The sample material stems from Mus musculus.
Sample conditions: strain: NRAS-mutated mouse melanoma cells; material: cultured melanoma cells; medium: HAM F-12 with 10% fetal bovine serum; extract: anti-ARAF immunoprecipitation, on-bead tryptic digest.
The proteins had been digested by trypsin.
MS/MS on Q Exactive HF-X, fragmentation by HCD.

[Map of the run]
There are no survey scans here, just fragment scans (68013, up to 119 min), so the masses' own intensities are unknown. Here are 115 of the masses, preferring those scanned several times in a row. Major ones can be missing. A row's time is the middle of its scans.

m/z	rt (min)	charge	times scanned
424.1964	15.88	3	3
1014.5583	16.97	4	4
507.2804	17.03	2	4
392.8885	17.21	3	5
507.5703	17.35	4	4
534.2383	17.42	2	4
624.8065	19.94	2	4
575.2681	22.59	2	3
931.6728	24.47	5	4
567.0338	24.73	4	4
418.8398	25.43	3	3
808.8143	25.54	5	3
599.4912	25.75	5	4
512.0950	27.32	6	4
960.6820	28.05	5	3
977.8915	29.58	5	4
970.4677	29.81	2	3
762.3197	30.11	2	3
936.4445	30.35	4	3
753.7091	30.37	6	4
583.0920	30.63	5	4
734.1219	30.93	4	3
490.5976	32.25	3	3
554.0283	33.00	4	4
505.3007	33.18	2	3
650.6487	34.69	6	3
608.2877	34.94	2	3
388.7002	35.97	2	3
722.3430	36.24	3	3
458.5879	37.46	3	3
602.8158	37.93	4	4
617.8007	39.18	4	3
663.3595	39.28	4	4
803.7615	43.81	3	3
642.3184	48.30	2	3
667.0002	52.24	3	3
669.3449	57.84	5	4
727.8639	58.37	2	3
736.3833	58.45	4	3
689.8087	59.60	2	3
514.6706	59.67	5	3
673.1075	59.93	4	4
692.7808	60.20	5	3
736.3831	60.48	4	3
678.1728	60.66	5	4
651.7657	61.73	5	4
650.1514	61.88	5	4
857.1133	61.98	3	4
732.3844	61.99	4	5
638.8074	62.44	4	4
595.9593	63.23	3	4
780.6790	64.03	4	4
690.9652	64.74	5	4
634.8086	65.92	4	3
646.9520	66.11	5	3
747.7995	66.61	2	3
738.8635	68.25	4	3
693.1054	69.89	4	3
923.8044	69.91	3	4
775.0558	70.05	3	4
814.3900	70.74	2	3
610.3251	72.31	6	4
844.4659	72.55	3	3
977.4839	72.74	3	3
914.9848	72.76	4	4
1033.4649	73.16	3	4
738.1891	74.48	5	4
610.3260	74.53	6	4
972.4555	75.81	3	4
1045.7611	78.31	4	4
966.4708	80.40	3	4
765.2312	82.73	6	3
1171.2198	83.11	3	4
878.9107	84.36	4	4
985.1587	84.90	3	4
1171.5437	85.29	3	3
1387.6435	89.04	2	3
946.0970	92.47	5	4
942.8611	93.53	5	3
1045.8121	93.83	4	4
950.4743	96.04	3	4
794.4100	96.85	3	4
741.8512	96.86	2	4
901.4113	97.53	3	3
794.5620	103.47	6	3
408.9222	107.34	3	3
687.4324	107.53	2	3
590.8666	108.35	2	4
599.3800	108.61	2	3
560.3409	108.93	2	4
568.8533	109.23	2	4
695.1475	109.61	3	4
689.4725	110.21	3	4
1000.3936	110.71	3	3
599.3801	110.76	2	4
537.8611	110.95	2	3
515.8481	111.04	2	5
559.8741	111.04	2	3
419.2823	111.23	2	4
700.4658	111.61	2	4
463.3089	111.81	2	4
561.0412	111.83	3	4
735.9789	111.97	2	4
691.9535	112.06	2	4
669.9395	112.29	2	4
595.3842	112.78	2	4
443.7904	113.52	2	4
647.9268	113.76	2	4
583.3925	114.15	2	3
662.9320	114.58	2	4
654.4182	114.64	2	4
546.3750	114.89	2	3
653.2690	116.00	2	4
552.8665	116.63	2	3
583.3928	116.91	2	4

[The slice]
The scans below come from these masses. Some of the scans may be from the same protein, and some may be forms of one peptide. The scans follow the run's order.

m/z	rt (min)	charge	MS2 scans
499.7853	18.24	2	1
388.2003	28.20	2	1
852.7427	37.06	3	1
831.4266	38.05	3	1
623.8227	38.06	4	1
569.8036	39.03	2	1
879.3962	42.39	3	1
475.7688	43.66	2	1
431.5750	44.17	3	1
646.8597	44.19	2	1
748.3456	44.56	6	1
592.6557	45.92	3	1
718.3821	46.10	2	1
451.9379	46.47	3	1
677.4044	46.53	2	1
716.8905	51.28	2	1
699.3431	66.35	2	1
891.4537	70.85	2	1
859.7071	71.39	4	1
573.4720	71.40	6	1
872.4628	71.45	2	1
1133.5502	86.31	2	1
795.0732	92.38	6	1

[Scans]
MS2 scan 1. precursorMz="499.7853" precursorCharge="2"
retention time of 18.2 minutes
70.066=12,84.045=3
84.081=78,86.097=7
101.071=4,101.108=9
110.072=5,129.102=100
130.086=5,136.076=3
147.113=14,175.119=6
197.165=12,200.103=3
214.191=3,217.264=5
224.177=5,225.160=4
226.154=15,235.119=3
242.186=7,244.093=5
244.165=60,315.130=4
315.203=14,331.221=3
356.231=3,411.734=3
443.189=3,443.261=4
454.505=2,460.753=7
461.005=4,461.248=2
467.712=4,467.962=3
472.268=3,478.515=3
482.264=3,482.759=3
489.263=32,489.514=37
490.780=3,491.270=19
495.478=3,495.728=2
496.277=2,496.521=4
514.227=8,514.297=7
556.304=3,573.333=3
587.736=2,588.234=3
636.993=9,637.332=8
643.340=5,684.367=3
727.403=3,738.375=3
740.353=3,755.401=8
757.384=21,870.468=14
Peak labels:
147.113	y1 +K
244.165	y2 +P
315.203	y3 +A
443.261	y4 +Q
757.384	y7 +AQD
242.186	b2 +LK
556.304	b5 +AQD
684.367	b6 +Q
755.401	b7 +A
129.102	y1-H2O
130.086	y1-NH3
226.154	y2-H2O
740.353	y7-NH3
224.177	b2-H2O
225.160	b2-NH3
738.375	b7-NH3
214.191	a2
490.780	precursor-H2O 2+
491.270	precursor-NH3 2+
315.130	internal AQD
443.189	internal AQDQ
70.066	imm P
84.045	imm Q-NH3
84.081	imm K-NH3
86.097	imm L/I
101.071	imm Q
101.108	imm K
Leading candidate: LKAQDQAPK
Reliability: 0.40
Other candidates: LKAQDQPAK (0.05); other (0.55)
These differ by one swap of neighbours.

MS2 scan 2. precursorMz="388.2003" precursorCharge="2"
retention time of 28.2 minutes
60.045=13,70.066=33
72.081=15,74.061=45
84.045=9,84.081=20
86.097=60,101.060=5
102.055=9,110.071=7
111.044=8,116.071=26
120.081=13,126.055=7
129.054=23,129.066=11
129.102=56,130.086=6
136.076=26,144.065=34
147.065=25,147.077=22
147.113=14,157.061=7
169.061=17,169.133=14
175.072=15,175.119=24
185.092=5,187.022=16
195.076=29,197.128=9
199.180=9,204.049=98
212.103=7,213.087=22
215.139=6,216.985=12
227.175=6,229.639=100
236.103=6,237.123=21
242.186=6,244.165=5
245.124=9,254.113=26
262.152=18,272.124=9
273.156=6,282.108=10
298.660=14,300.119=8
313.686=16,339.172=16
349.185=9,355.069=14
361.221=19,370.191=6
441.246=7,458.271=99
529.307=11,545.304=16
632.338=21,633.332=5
Peak labels:
175.119	y1 +R
262.152	y2 +S
361.221	y3 +V
458.271	y4 +P
229.639	y4 2+
545.304	y5 +S
273.156	y5 2+
632.338	y6 +S
144.065	b1 +(ac)-T
245.124	y2-NH3
441.246	y4-NH3
213.087	b2-H2O
300.119	b3-H2O
116.071	a1
254.113	internal SSP-H2O
272.124	internal SSP
60.045	imm S
70.066	imm P
72.081	imm V
74.061	imm T
Leading candidate: (ac)-TSSPVSR
Reliability: 0.99
Other candidates: none
Source protein: Mapk-regulated corepressor-interacting protein 1 (Mcrip1, Q3UGS4)

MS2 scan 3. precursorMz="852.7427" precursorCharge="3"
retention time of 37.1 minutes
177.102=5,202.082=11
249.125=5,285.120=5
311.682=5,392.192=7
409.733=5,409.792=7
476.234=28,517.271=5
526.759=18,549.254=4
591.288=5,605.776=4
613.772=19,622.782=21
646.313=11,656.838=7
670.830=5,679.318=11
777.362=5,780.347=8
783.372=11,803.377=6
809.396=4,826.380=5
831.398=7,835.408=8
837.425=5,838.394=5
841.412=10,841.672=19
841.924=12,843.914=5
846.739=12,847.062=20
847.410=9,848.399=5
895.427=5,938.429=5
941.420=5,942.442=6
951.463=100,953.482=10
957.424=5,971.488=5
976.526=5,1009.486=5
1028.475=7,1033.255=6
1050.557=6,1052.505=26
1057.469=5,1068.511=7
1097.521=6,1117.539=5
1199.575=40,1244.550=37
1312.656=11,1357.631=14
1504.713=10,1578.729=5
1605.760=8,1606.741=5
Peak labels:
517.271	y4
646.313	y5 +E
783.372	y6 +H
392.192	y6 2+
951.463	y8 +PA
476.234	y8 2+
1052.505	y9 +T
526.759	y9 2+
1199.575	y10 +F
1312.656	y11 +I
656.838	y11 2+
202.082	b2 +NS
1028.475	b10
1244.550	b12 +SE
622.782	b12 2+
1357.631	b13 +I
679.318	b13 2+
1504.713	b14 +F
1605.760	b15 +T
803.377	b15 2+
591.288	y10-H2O 2+
809.396	b8-H2O
549.254	b11-H2O 2+
613.772	b12-H2O 2+
846.739	precursor-H2O 3+
847.062	precursor-NH3 3+
249.125	internal FT
Leading candidate: NSSPRSPTNSSEIFTPAHEENVR
Reliability: 0.90
Other candidates: none
Source protein: Mapk-regulated corepressor-interacting protein 1 (Mcrip1, Q3UGS4)

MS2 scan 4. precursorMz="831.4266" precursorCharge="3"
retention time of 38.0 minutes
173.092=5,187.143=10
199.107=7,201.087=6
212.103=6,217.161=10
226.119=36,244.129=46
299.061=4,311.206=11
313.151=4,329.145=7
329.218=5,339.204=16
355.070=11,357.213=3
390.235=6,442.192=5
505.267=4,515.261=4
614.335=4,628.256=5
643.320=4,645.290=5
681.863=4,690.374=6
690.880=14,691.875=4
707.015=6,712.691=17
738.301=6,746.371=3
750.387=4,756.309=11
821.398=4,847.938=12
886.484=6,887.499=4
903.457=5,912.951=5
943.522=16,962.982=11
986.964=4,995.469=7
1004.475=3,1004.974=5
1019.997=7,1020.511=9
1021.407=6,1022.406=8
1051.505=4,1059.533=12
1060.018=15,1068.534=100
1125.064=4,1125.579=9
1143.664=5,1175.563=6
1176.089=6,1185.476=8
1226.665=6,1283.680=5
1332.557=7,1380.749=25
Peak labels:
390.235	y3 +KDK
505.267	y4 +D
690.374	y6 +GK
886.484	y8 +PV
943.522	y9 +G
1226.665	y12 +PSV
1283.680	y13 +G
1380.749	y14 +P
690.880	y14 2+
847.938	y17 2+ +GEQ
962.982	y19 2+ +TE
1019.997	y20 2+ +N
1068.534	y21 2+ +P
1125.064	y22 2+ +L
750.387	y22 3+
244.129	b3 +AAT
357.213	b4 +L
681.863	y14-H2O 2+
903.457	y18-H2O 2+
1059.533	y21-H2O 2+
1060.018	y21-NH3 2+
226.119	b3-H2O
339.204	b4-H2O
329.218	a4
173.092	internal AT
212.103	internal PN
313.151	internal PNT
442.192	internal PNTE
628.256	internal PNTEGE
Leading candidate: AATLPNTEGEQPGPSVGPVGKDKDK
Reliability: 0.99
Other candidates: none
Source protein: Nitric oxide synthase-interacting protein (Nosip, Q9D6T0)

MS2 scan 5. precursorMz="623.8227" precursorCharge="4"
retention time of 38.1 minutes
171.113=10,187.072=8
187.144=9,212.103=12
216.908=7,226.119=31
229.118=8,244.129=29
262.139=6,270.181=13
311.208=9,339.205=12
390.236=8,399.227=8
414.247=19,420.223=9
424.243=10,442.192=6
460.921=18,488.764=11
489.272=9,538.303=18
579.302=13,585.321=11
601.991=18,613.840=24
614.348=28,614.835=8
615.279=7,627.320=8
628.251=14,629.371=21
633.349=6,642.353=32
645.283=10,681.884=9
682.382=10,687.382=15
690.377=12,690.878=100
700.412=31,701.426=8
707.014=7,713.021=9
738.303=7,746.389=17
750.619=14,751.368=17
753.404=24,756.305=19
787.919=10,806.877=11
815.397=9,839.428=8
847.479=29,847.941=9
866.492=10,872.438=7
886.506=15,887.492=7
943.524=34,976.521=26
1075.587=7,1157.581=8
The same neutral mass as scan 4, in a different charge state and at about the same time. The peaks in common include scan 4's b3, y3, y6, y9, y14 2+ and y17 2+.
Peak labels:
262.139	y2 +DK
390.236	y3 +K
633.349	y5 +KD
690.377	y6 +G
886.506	y8 +PV
943.524	y9 +G
613.840	y12 2+ +PSV
642.353	y13 2+ +G
690.878	y14 2+ +P
460.921	y14 3+
847.941	y17 2+ +GEQ
244.129	b3 +AAT
746.389	y15-NH3 2+
839.428	y17-NH3 2+
226.119	b3-H2O
339.205	b4-H2O
442.192	internal PNTE
Leading candidate: AATLPNTEGEQPGPSVGPVGKDKDK
Reliability: 0.90
Other candidates: none
Source protein: Nitric oxide synthase-interacting protein (Nosip, Q9D6T0)
Probably mixed in: GIVEFASKPAAR, charge 2, m/z 623.35; its peaks: b2 171.113, b3 270.181, y4 414.247, y6 629.371, y7 700.412, y8 847.479, y9 976.521, y10 1075.587

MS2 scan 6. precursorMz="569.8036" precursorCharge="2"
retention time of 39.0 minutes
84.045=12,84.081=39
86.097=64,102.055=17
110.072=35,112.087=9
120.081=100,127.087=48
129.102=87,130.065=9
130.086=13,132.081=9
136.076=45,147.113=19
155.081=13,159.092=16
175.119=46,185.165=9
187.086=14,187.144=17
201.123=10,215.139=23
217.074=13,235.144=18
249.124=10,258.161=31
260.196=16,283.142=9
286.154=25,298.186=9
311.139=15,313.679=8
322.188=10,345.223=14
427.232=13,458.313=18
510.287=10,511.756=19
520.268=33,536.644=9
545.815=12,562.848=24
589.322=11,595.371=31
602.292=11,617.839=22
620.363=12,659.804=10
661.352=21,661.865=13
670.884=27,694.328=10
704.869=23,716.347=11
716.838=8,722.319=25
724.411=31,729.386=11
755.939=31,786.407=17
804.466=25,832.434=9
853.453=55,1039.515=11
Peak labels:
175.119	y1 +R
345.223	y3 +VA
458.313	y4 +L
595.371	y5 +H
298.186	y5 2+
724.411	y6 +E
853.453	y7 +E
427.232	y7 2+
1039.515	y8 +W
520.268	y8 2+
286.154	b2 +VW
511.756	y8-NH3 2+
258.161	a2
84.045	imm E-H2O
86.097	imm L/I
102.055	imm E
110.072	imm H
112.087	imm R-NH3
159.092	imm W
Leading candidate: VWEEHLVAR
Reliability: 0.99
Other candidates: none
Source protein: Serine/threonine-protein kinase Nek1 (Nek1, P51954)

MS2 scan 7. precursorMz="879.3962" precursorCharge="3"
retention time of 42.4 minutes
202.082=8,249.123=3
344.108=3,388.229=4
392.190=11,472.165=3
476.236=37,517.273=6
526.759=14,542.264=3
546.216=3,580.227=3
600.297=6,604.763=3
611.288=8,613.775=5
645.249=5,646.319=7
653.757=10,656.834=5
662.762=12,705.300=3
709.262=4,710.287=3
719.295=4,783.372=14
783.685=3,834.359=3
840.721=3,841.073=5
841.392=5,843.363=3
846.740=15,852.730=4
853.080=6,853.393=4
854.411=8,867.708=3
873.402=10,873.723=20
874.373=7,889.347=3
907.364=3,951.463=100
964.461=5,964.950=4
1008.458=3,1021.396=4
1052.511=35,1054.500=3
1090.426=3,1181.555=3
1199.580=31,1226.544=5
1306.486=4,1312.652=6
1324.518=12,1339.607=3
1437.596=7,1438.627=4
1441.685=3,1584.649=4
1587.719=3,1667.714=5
Relative to scan 3, the neutral mass is about 79.96 Da heavier. Shared peaks include scan 3's y6 2+, y8, y8 2+, y9, y9 2+, y10, y11 and y11 2+. Shifted by that mass, divided by the ion's charge: that scan's b12 to 1324.518, b12 2+ to 662.762, b13 to 1437.596, b13 2+ to 719.295, b14 to 1584.649.
Peak labels:
388.229	y3 +NVR
517.273	y4 +E
646.319	y5 +E
783.372	y6 +H
392.190	y6 2+
854.411	y7 +A
951.463	y8 +P
476.236	y8 2+
1052.511	y9 +T
526.759	y9 2+
1199.580	y10 +F
600.297	y10 2+
1312.652	y11 +I
656.834	y11 2+
1441.685	y12 +E
964.461	y17 2+
202.082	b2 +NS
542.264	b5 +SPR
709.262	b6 +S(ph)
907.364	b8 +PT
1021.396	b9 +N
1324.518	b12 +SSE
662.762	b12 2+
1437.596	b13 +I
719.295	b13 2+
1584.649	b14 +F
843.363	b15 2+ +T
1181.555	y10-H2O
611.288	b6-H3PO4
889.347	b8-H2O
1090.426	b10-H2O
546.216	b10-NH3 2+
1226.544	b12-H3PO4
1306.486	b12-H2O
613.775	b12-H3PO4 2+
653.757	b12-H2O 2+
1339.607	b13-H3PO4
710.287	b13-H2O 2+
1587.719	b15-H3PO4
1667.714	b15-H2O
834.359	b15-H2O 2+
846.740	precursor-H3PO4 3+
873.402	precursor-H2O 3+
873.723	precursor-NH3 3+
249.123	internal FT
Leading candidate: NSSPRS(ph)PTNSSEIFTPAHEENVR
Reliability: 0.90
Other candidates: NSS(ph)PRSPTNSSEIFTPAHEENVR (0.10)
The fragments leave the site open.
Source protein: Mapk-regulated corepressor-interacting protein 1 (Mcrip1, Q3UGS4)

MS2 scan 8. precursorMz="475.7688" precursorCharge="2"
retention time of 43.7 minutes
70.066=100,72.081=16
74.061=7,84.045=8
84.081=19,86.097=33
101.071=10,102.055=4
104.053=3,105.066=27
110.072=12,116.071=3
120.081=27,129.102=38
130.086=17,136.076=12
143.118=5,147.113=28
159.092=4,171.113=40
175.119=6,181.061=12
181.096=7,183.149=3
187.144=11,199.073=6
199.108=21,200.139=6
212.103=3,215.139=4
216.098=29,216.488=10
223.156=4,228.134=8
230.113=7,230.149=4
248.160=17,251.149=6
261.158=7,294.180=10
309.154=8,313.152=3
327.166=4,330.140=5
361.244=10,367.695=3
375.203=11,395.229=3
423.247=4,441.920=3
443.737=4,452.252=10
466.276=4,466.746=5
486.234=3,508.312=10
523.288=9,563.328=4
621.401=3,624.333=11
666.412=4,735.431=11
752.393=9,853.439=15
Peak labels:
147.113	y1 +K
248.160	y2 +T
361.244	y3 +L
508.312	y4 +F
621.401	y5 +I
216.098	b2 +SQ
330.140	b3 +N
129.102	y1-H2O
130.086	y1-NH3
230.149	y2-H2O
423.247	y7-H2O 2+
199.073	b2-NH3
375.203	internal NIF
74.061	imm T
84.045	imm Q-NH3
84.081	imm K-NH3
86.097	imm L/I
101.071	imm Q
120.081	imm F
Leading candidate: SQNIFLTK
Reliability: 0.99
Other candidates: none
Source protein: Serine/threonine-protein kinase Nek1 (Nek1, P51954)

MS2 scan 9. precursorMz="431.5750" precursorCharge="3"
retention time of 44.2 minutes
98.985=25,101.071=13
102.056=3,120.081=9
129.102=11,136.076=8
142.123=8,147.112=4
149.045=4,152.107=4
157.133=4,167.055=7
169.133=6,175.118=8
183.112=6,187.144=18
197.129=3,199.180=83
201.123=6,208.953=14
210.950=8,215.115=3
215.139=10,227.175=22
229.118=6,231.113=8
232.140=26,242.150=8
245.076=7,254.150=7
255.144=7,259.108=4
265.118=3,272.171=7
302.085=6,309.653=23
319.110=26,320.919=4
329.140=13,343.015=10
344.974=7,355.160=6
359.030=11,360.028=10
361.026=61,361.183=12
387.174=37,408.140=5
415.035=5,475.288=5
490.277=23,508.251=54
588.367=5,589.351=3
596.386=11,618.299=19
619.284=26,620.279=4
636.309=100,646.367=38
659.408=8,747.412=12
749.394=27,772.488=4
Peak labels:
147.112	y1 +K
475.288	y4 +AKE
588.367	y5 +I
659.408	y6 +A
772.488	y7 +I
229.118	b2 +LD
129.102	y1-H2O
201.123	a2
102.056	imm E
136.076	imm Y
Leading candidate: LDEYIAIAKEK
Reliability: 0.90
Other candidates: none
Source protein: REST corepressor 1 (Rcor1, Q8CFE3) (or a close relative)
Probably mixed in: LLQFEGR, charge 2, m/z 431.74; its peaks: y1 175.118, b2 227.175, y2 232.140, y3 361.183, y4 508.251, y5 636.309, y6 749.394

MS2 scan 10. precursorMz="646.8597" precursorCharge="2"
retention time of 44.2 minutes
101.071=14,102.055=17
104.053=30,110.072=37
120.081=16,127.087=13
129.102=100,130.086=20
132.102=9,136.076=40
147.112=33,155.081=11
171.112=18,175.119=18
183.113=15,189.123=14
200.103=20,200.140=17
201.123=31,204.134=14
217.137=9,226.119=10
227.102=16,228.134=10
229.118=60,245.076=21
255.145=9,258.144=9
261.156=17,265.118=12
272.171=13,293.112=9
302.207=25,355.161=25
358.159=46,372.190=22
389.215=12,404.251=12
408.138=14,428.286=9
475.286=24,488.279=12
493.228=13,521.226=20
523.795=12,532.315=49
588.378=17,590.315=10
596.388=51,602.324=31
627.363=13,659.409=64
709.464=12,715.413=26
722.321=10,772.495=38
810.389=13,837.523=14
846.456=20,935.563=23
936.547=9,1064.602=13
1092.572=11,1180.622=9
Same neutral mass as scan 9, at another charge and at about the same time. Recurring here: that scan's b2, y1, y4, y5, y6 and y7.
Peak labels:
147.112	y1 +K
404.251	y3 +KE
475.286	y4 +A
588.378	y5 +I
659.409	y6 +A
772.495	y7 +I
935.563	y8 +Y
1064.602	y9 +E
590.315	y10 2+ +D
229.118	b2 +LD
358.159	b3 +E
521.226	b4 +Y
129.102	y1-H2O
130.086	y1-NH3
258.144	y2-H2O
523.795	y9-H2O 2+
201.123	a2
493.228	a4
408.138	internal DEY
102.055	imm E
136.076	imm Y
Leading candidate: LDEYIAIAKEK
Reliability: 0.99
Other candidates: none
Source protein: REST corepressor 1 (Rcor1, Q8CFE3) (or a close relative)
Probably mixed in: MSM(ox)KEVDEQMLNVQNK, charge 3, m/z 647.30; its peaks: y2 261.156, y3 389.215, y5 602.324, y6 715.413, b6 722.321, y7 846.456

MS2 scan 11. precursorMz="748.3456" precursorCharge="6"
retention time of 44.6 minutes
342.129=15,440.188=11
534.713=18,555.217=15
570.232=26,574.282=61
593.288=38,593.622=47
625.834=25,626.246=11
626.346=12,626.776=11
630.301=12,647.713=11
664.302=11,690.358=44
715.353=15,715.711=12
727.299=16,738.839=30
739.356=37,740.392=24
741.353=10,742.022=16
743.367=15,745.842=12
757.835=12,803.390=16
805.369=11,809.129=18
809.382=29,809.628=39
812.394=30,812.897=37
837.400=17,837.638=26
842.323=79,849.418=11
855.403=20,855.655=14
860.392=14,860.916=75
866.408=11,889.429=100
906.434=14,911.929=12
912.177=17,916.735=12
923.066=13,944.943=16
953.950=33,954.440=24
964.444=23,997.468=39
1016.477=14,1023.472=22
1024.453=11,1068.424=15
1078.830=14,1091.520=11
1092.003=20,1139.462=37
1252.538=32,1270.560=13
Peak labels: no ion series assigned
Leading candidate: unknown

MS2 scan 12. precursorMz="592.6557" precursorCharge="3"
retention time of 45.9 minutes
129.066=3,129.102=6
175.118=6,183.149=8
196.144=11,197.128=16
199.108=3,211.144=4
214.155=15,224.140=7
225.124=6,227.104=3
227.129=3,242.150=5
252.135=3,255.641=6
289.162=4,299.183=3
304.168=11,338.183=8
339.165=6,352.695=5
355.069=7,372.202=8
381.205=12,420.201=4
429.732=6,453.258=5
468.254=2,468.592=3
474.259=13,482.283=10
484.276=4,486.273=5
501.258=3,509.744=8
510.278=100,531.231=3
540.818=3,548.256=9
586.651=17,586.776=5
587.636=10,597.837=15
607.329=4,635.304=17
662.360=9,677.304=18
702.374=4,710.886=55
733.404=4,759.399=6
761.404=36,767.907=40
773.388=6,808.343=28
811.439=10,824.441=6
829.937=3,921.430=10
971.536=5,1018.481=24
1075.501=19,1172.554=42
Peak labels:
175.118	y1 +R
811.439	y9
484.276	y10 2+ +R
540.818	y11 2+ +I
597.837	y12 2+ +N
662.360	y13 2+ +E
710.886	y14 2+ +P
767.907	y15 2+ +N
824.441	y16 2+ +L
242.150	b2 +QL
486.273	y5-NH3
702.374	y14-NH3 2+
759.399	y15-NH3 2+
224.140	b2-H2O
225.124	b2-NH3
338.183	b3-H2O
339.165	b3-NH3
474.259	b8-H2O 2+
214.155	a2
586.651	precursor-H2O 3+
Leading candidate: QLNPENIRPGGPAGLSR
Reliability: 0.99
Other candidates: none
Source protein: ATP-dependent RNA helicase DHX30 (Dhx30, Q99PU8)

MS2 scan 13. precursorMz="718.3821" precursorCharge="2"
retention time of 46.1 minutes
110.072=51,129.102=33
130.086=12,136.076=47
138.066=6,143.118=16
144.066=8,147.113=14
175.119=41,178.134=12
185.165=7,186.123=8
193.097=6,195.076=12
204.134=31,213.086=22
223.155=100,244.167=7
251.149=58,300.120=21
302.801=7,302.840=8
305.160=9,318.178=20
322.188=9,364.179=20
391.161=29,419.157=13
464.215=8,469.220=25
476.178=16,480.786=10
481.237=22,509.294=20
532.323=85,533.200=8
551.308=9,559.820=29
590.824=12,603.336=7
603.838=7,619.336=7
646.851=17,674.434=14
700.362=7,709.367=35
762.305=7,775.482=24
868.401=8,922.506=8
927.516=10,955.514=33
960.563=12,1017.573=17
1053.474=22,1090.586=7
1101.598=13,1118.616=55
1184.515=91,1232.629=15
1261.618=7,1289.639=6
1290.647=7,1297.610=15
Compared with scan 2, the neutral mass is about 660.36 Da heavier. Shared peaks include that scan's b1. Shifted by that mass, divided by the ion's charge: that scan's y2 to 922.506 (y8 here), y4 to 1118.616 (y10 here), y4 2+ to 559.820 (y10 2+ here), y5 2+ to 603.336 (y11 2+ here).
Peak labels:
147.113	y1 +K
204.134	y2 +G
318.178	y3 +N
481.237	y4 +Y
922.506	y8
1118.616	y10 +PV
559.820	y10 2+
603.336	y11 2+ +S
646.851	y12 2+ +S
144.066	b1 +(ac)-T
955.514	b9
1232.629	b11 +YN
1289.639	b12 +G
129.102	y1-H2O
130.086	y1-NH3
186.123	y2-H2O
464.215	y4-NH3
1101.598	y10-NH3
551.308	y10-NH3 2+
213.086	b2-H2O
300.120	b3-H2O
709.367	precursor-H2O 2+
136.076	imm Y
603.838	y11 2+ M+1
1290.647	b12 M+1
Leading candidate: (ac)-TSSPVSRVVYNGK
Reliability: 0.99
Other candidates: none
Source protein: Mapk-regulated corepressor-interacting protein 1 (Mcrip1, Q3UGS4)
Probably mixed in: HIMGQNVADYMR, charge 2, m/z 717.84; its peaks: y1 175.119, b2 251.149, y3 469.220, y7 868.401, y9 1053.474, y10 1184.515

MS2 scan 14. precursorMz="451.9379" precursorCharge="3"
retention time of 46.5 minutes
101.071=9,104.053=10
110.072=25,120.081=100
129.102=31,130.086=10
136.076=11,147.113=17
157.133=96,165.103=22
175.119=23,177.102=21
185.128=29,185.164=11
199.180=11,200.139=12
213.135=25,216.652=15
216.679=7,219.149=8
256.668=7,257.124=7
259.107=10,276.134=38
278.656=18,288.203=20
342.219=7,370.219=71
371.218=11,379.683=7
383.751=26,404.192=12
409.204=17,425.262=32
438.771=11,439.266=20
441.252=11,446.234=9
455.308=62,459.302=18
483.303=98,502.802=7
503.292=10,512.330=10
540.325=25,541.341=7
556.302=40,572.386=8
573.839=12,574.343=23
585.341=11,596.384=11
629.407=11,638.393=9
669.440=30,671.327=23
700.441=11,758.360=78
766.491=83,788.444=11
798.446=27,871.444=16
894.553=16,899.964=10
Peak labels:
147.113	y1 +K
459.302	y4 +GVR
572.386	y5 +L
669.440	y6 +P
766.491	y7 +P
383.751	y7 2+
894.553	y8 +Q
585.341	y10 2+ +FQ
185.128	b2 +AI
129.102	y1-H2O
130.086	y1-NH3
439.266	y8-NH3 2+
503.292	y9-NH3 2+
157.133	a2
404.192	internal FQQ
101.071	imm Q
120.081	imm F
Leading candidate: AIFQQPPLGVRK
Reliability: 0.99
Other candidates: none
Source protein: ATP-dependent RNA helicase DHX30 (Dhx30, Q99PU8)
Probably mixed in: RVNILSDMHLR, charge 3, m/z 451.92; its peaks: y1 175.119, y2 288.203, b3 370.219, y3 425.262, b4 483.303, y4 556.302, b5 596.384, y5 671.327, y6 758.360, b7 798.446, y7 871.444

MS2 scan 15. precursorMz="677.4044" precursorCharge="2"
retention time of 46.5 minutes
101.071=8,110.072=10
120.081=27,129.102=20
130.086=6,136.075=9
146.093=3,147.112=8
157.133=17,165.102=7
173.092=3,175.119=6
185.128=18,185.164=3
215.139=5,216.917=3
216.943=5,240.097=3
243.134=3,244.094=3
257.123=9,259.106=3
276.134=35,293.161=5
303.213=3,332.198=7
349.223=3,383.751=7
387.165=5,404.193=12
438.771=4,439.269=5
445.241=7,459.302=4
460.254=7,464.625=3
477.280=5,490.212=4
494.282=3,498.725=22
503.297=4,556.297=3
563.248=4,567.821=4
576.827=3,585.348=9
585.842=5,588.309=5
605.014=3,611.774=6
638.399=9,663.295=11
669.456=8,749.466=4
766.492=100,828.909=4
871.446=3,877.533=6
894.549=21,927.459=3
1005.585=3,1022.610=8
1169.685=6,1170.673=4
The same neutral mass as scan 14, in a different charge state and at about the same time. Recurring here: that scan's b2, y1, y4, y7, y7 2+, y8 and y10 2+.
Peak labels:
147.112	y1 +K
303.213	y2 +R
459.302	y4 +GV
766.492	y7 +PPL
383.751	y7 2+
894.549	y8 +Q
1022.610	y9 +Q
1169.685	y10 +F
585.348	y10 2+
185.128	b2 +AI
332.198	b3 +F
460.254	b4 +Q
588.309	b5 +Q
129.102	y1-H2O
130.086	y1-NH3
749.466	y7-NH3
877.533	y8-NH3
439.269	y8-NH3 2+
1005.585	y9-NH3
503.297	y9-NH3 2+
576.827	y10-NH3 2+
157.133	a2
257.123	internal QQ
276.134	internal FQ
404.193	internal FQQ
101.071	imm Q
120.081	imm F
Leading candidate: AIFQQPPLGVRK
Reliability: 0.99
Other candidates: none
Source protein: ATP-dependent RNA helicase DHX30 (Dhx30, Q99PU8)

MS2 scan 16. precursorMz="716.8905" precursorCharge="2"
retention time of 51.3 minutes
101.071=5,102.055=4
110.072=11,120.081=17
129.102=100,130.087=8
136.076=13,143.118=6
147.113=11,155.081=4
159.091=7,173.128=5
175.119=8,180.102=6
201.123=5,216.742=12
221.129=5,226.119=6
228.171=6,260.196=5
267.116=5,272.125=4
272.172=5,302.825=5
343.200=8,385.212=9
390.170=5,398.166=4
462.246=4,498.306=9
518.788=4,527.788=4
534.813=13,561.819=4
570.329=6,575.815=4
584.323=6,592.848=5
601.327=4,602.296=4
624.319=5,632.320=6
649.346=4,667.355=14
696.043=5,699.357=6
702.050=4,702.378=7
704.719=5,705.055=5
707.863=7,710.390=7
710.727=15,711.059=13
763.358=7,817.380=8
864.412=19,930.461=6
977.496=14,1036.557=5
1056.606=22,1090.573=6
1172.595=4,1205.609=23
Peak labels:
147.113	y1 +K
260.196	y2 +L
632.320	y5 +NEE
763.358	y6 +M
864.412	y7 +T
977.496	y8 +L
1090.573	y9 +L
1205.609	y10 +D
667.355	y11 2+ +K
228.171	b2 +VK
343.200	b3 +D
129.102	y1-H2O
130.087	y1-NH3
102.055	imm E
Leading candidate: VKDLLTMNEELK
Reliability: 0.99
Other candidates: none
Source protein: Transcription initiation factor TFIID subunit 13 (Taf13, P61216)
Probably mixed in: IM(ox)ELLGQNEVDR, charge 2, m/z 716.86; its peaks: y1 175.119, b3 390.170, y7 817.380, y8 930.461, y10 1172.595

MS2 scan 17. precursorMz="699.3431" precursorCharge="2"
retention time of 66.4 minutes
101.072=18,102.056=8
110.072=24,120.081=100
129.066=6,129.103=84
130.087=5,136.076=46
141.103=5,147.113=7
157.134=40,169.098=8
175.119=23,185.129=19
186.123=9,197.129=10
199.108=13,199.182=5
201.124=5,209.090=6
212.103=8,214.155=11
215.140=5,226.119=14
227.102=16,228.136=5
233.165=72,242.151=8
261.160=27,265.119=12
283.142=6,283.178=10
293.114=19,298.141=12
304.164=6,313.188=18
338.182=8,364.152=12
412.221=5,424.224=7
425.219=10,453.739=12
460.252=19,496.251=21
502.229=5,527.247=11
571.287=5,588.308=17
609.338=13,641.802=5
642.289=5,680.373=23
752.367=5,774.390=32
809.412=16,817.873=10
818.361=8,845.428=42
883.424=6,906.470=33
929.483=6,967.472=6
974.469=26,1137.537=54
Peak labels:
175.119	y1 +R
304.164	y2 +E
460.252	y4 +GV
588.308	y5 +Q
774.390	y6 +W
845.428	y7 +A
974.469	y8 +E
1137.537	y9 +Y
261.160	b2 +FI
424.224	b3 +Y
571.287	y5-NH3
233.165	a2
265.119	internal YE-CO
293.114	internal YE
364.152	internal YEA
101.072	imm Q
102.056	imm E
120.081	imm F
136.076	imm Y
Leading candidate: FIYEAWQGVER
Reliability: 0.99
Other candidates: none
Source protein: Mapk-regulated corepressor-interacting protein 1 (Mcrip1, Q3UGS4)

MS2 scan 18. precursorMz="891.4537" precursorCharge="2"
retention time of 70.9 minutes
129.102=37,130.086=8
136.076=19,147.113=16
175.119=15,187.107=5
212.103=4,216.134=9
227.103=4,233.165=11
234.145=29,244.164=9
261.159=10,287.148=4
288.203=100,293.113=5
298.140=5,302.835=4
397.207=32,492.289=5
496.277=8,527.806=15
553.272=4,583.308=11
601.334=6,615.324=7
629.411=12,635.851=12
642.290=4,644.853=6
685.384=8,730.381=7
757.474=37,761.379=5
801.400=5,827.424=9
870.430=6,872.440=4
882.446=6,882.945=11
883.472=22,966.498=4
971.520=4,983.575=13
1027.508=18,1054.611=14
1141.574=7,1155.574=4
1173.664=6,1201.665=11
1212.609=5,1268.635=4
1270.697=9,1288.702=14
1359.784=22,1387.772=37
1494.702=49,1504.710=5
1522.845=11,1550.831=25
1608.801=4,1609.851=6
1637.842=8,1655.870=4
Peak labels:
175.119	y1 +R
288.203	y2 +L
615.324	y10 2+
761.379	y12 2+ +YE
261.159	b2 +FI
553.272	b4 +YE
1494.702	b12
827.424	y7-NH3
1141.574	y9-NH3
1212.609	y10-NH3
1504.710	y12-NH3
233.165	a2
882.446	precursor-H2O 2+
882.945	precursor-NH3 2+
136.076	imm Y
Leading candidate: FIYEAWQGVERDLR
Reliability: 0.90
Other candidates: none
Source protein: Mapk-regulated corepressor-interacting protein 1 (Mcrip1, Q3UGS4)

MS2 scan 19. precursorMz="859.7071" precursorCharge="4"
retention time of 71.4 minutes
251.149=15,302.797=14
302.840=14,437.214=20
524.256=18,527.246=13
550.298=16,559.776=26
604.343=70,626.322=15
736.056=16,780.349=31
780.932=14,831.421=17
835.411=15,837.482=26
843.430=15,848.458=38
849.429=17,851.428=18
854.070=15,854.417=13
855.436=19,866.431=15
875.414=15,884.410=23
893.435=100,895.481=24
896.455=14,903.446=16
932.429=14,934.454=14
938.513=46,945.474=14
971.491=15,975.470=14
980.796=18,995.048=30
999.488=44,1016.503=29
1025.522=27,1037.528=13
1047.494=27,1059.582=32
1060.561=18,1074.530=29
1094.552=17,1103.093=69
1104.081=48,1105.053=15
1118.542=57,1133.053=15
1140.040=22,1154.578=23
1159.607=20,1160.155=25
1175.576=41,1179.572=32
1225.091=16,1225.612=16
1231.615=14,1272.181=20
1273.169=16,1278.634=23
Peak labels:
604.343	y5
780.932	y13 2+
837.482	y14 2+ +L
938.513	y16 2+ +SD
995.048	y17 2+ +L
1059.582	y18 2+ +E
1103.093	y19 2+ +S
1272.181	y23 2+
848.458	y23 3+
437.214	b4
550.298	b5 +L
780.349	b7 +DD
893.435	b8 +L
1047.494	b10 +PG
524.256	b10 2+
1118.542	b11 +A
559.776	b11 2+
1231.615	b12 +L
875.414	b8-H2O
855.436	precursor-NH3 4+
251.149	internal HL
Leading candidate: AVEHLDDLPGALSELSDLHAHKLRVDPVNFK
Reliability: 0.90
Other candidates: none
Source protein: Hemoglobin subunit alpha (HBA, P01966, Bos taurus) (or a close relative), a common contaminant

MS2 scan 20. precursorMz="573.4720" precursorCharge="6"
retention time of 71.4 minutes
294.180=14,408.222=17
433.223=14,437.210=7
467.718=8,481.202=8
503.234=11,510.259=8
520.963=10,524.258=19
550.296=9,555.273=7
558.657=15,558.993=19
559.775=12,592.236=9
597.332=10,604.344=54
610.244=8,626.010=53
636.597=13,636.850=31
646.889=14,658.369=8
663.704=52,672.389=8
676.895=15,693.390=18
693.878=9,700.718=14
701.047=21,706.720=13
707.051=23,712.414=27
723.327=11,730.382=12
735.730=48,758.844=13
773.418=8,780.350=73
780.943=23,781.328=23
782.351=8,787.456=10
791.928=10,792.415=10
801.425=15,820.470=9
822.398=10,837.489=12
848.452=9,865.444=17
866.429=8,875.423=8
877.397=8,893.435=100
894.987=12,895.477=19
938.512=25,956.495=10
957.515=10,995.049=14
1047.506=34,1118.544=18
Same neutral mass as scan 19, in a different charge state and at about the same time. The peaks in common include that scan's b11, b11 2+, y5, y13 2+, y14 2+, y16 2+, y17 2+ and y23 3+.
Peak labels:
294.180	y2 +FK
408.222	y3 +N
604.344	y5 +PV
676.895	y11 2+
712.414	y12 2+ +A
780.943	y13 2+ +H
520.963	y13 3+
837.489	y14 2+ +L
558.657	y14 3+
894.987	y15 2+ +D
938.512	y16 2+ +S
626.010	y16 3+
995.049	y17 2+ +L
663.704	y17 3+
706.720	y18 3+ +E
735.730	y19 3+ +S
773.418	y20 3+ +L
848.452	y23 3+ +PGA
437.210	b4
550.296	b5 +L
780.350	b7 +DD
893.435	b8 +L
1047.506	b10 +PG
524.258	b10 2+
1118.544	b11 +A
559.775	b11 2+
957.515	y8-NH3
875.423	b8-H2O
865.444	a8
481.202	internal HLDD
555.273	internal PGALSE
558.993	y14 3+ M+1
707.051	y18 3+ M+1
Leading candidate: AVEHLDDLPGALSELSDLHAHKLRVDPVNFK
Reliability: 0.99
Other candidates: none
Source protein: Hemoglobin subunit alpha (HBA, P01966, Bos taurus) (or a close relative), a common contaminant

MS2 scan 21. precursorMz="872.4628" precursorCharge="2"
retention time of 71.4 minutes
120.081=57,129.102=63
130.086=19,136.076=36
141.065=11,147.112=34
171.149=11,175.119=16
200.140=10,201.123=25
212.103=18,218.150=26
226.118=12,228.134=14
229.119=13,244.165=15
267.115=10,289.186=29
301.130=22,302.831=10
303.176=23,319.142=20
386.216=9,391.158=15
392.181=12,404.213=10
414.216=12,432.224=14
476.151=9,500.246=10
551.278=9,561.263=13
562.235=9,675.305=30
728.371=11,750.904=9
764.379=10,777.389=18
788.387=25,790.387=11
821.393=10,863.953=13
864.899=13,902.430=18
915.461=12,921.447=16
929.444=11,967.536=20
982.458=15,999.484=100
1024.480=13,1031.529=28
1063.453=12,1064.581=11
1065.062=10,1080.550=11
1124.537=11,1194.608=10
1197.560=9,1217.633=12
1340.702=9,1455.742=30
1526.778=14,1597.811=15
Peak labels:
147.112	y1 +K
218.150	y2 +A
289.186	y3 +A
404.213	y4 +D
551.278	y5 +F
1217.633	y11
750.904	y14 2+ +GLL
301.130	b3 +GWG
414.216	b4 +L
1080.550	b10
1340.702	b12 +LF
1455.742	b13 +D
728.371	b13 2+
1526.778	b14 +A
1597.811	b15 +A
129.102	y1-H2O
130.086	y1-NH3
200.140	y2-H2O
201.123	y2-NH3
386.216	a4
863.953	precursor-NH3 2+
120.081	imm F
Leading candidate: GWGLLGPRNELFDAAK
Reliability: 0.99
Other candidates: none
Source protein: ATP-dependent RNA helicase DHX30 (Dhx30, Q99PU8)

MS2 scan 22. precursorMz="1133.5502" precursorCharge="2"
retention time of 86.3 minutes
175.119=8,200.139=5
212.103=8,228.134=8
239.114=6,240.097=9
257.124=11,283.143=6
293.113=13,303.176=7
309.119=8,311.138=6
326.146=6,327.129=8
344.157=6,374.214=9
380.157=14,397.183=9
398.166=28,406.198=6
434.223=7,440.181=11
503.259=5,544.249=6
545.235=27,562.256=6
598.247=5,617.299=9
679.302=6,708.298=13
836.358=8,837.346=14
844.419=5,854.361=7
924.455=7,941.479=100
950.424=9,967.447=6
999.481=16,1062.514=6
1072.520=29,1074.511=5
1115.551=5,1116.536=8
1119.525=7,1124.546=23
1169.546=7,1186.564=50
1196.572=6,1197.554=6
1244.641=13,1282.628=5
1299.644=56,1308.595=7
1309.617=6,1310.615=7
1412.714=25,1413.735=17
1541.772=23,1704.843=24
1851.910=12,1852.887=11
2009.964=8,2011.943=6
Peak labels: no ion series assigned
Leading candidate: no confident match

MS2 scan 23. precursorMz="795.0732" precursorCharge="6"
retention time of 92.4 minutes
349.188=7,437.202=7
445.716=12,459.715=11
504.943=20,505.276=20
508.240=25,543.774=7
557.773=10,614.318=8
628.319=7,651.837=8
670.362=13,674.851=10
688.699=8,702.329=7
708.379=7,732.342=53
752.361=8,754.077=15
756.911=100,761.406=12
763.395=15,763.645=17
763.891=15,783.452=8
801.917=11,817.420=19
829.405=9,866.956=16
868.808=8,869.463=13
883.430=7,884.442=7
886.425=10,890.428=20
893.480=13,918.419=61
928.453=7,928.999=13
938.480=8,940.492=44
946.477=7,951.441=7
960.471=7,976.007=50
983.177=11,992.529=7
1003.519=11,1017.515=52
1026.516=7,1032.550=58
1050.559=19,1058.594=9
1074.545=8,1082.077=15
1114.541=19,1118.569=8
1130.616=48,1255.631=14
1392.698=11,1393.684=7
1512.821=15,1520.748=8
Peak labels: no ion series assigned
Leading candidate: not identified
Some peaks fit a peptide that may have been co-isolated: GERNFQWPVLAFVIQHHDLEGLEIAMK, charge 4, m/z 795.16; its peaks: y3 349.188, b6 732.342, b7 918.419, b9 1114.541, y10 1118.569, y11 1255.631, y12 1392.698, y13 1520.748

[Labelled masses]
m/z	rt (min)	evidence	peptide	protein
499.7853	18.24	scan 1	LKAQDQAPK (only a guess)	-
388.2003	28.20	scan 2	(ac)-TSSPVSR	Mcrip1
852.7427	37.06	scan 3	NSSPRSPTNSSEIFTPAHEENVR	Mcrip1
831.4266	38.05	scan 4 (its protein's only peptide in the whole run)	AATLPNTEGEQPGPSVGPVGKDKDK	Nosip (rests on one peptide)
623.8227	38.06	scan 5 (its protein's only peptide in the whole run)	AATLPNTEGEQPGPSVGPVGKDKDK	Nosip (rests on one peptide)
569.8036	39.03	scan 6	VWEEHLVAR	Nek1
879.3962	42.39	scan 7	NSSPRS(ph)PTNSSEIFTPAHEENVR (site uncertain)	Mcrip1
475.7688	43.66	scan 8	SQNIFLTK	Nek1
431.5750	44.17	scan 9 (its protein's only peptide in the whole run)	LDEYIAIAKEK	Rcor1 (or a close relative) (rests on one peptide)
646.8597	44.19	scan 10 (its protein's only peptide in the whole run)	LDEYIAIAKEK	Rcor1 (or a close relative) (rests on one peptide)
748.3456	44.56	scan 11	not assigned	-
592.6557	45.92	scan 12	QLNPENIRPGGPAGLSR	Dhx30
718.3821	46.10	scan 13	(ac)-TSSPVSRVVYNGK	Mcrip1
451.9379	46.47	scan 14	AIFQQPPLGVRK	Dhx30
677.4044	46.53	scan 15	AIFQQPPLGVRK	Dhx30
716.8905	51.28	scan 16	VKDLLTMNEELK	Taf13
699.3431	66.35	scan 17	FIYEAWQGVER	Mcrip1
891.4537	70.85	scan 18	FIYEAWQGVERDLR	Mcrip1
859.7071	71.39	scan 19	AVEHLDDLPGALSELSDLHAHKLRVDPVNFK	HBA of Bos taurus (or a close relative), a contaminant
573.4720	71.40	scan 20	AVEHLDDLPGALSELSDLHAHKLRVDPVNFK	HBA of Bos taurus (or a close relative), a contaminant
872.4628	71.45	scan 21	GWGLLGPRNELFDAAK	Dhx30
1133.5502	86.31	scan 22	not assigned	-
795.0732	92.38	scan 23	not assigned	-

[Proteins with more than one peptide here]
- Scans 2, 3, 7, 13, 17 and 18: 5 peptides of Mapk-regulated corepressor-interacting protein 1 (Mcrip1, Q3UGS4). These scans cover residues 2-14 and 16-52 of its 97 residues.
- Scans 6 and 8: 2 peptides of Serine/threonine-protein kinase Nek1 (Nek1, P51954). These scans cover residues 131-138 and 592-600 of its 1203 residues.
- Scans 12, 14, 15 and 21: 3 peptides of ATP-dependent RNA helicase DHX30 (Dhx30, Q99PU8). These scans cover residues 146-161, 190-206 and 738-749 of its 1217 residues.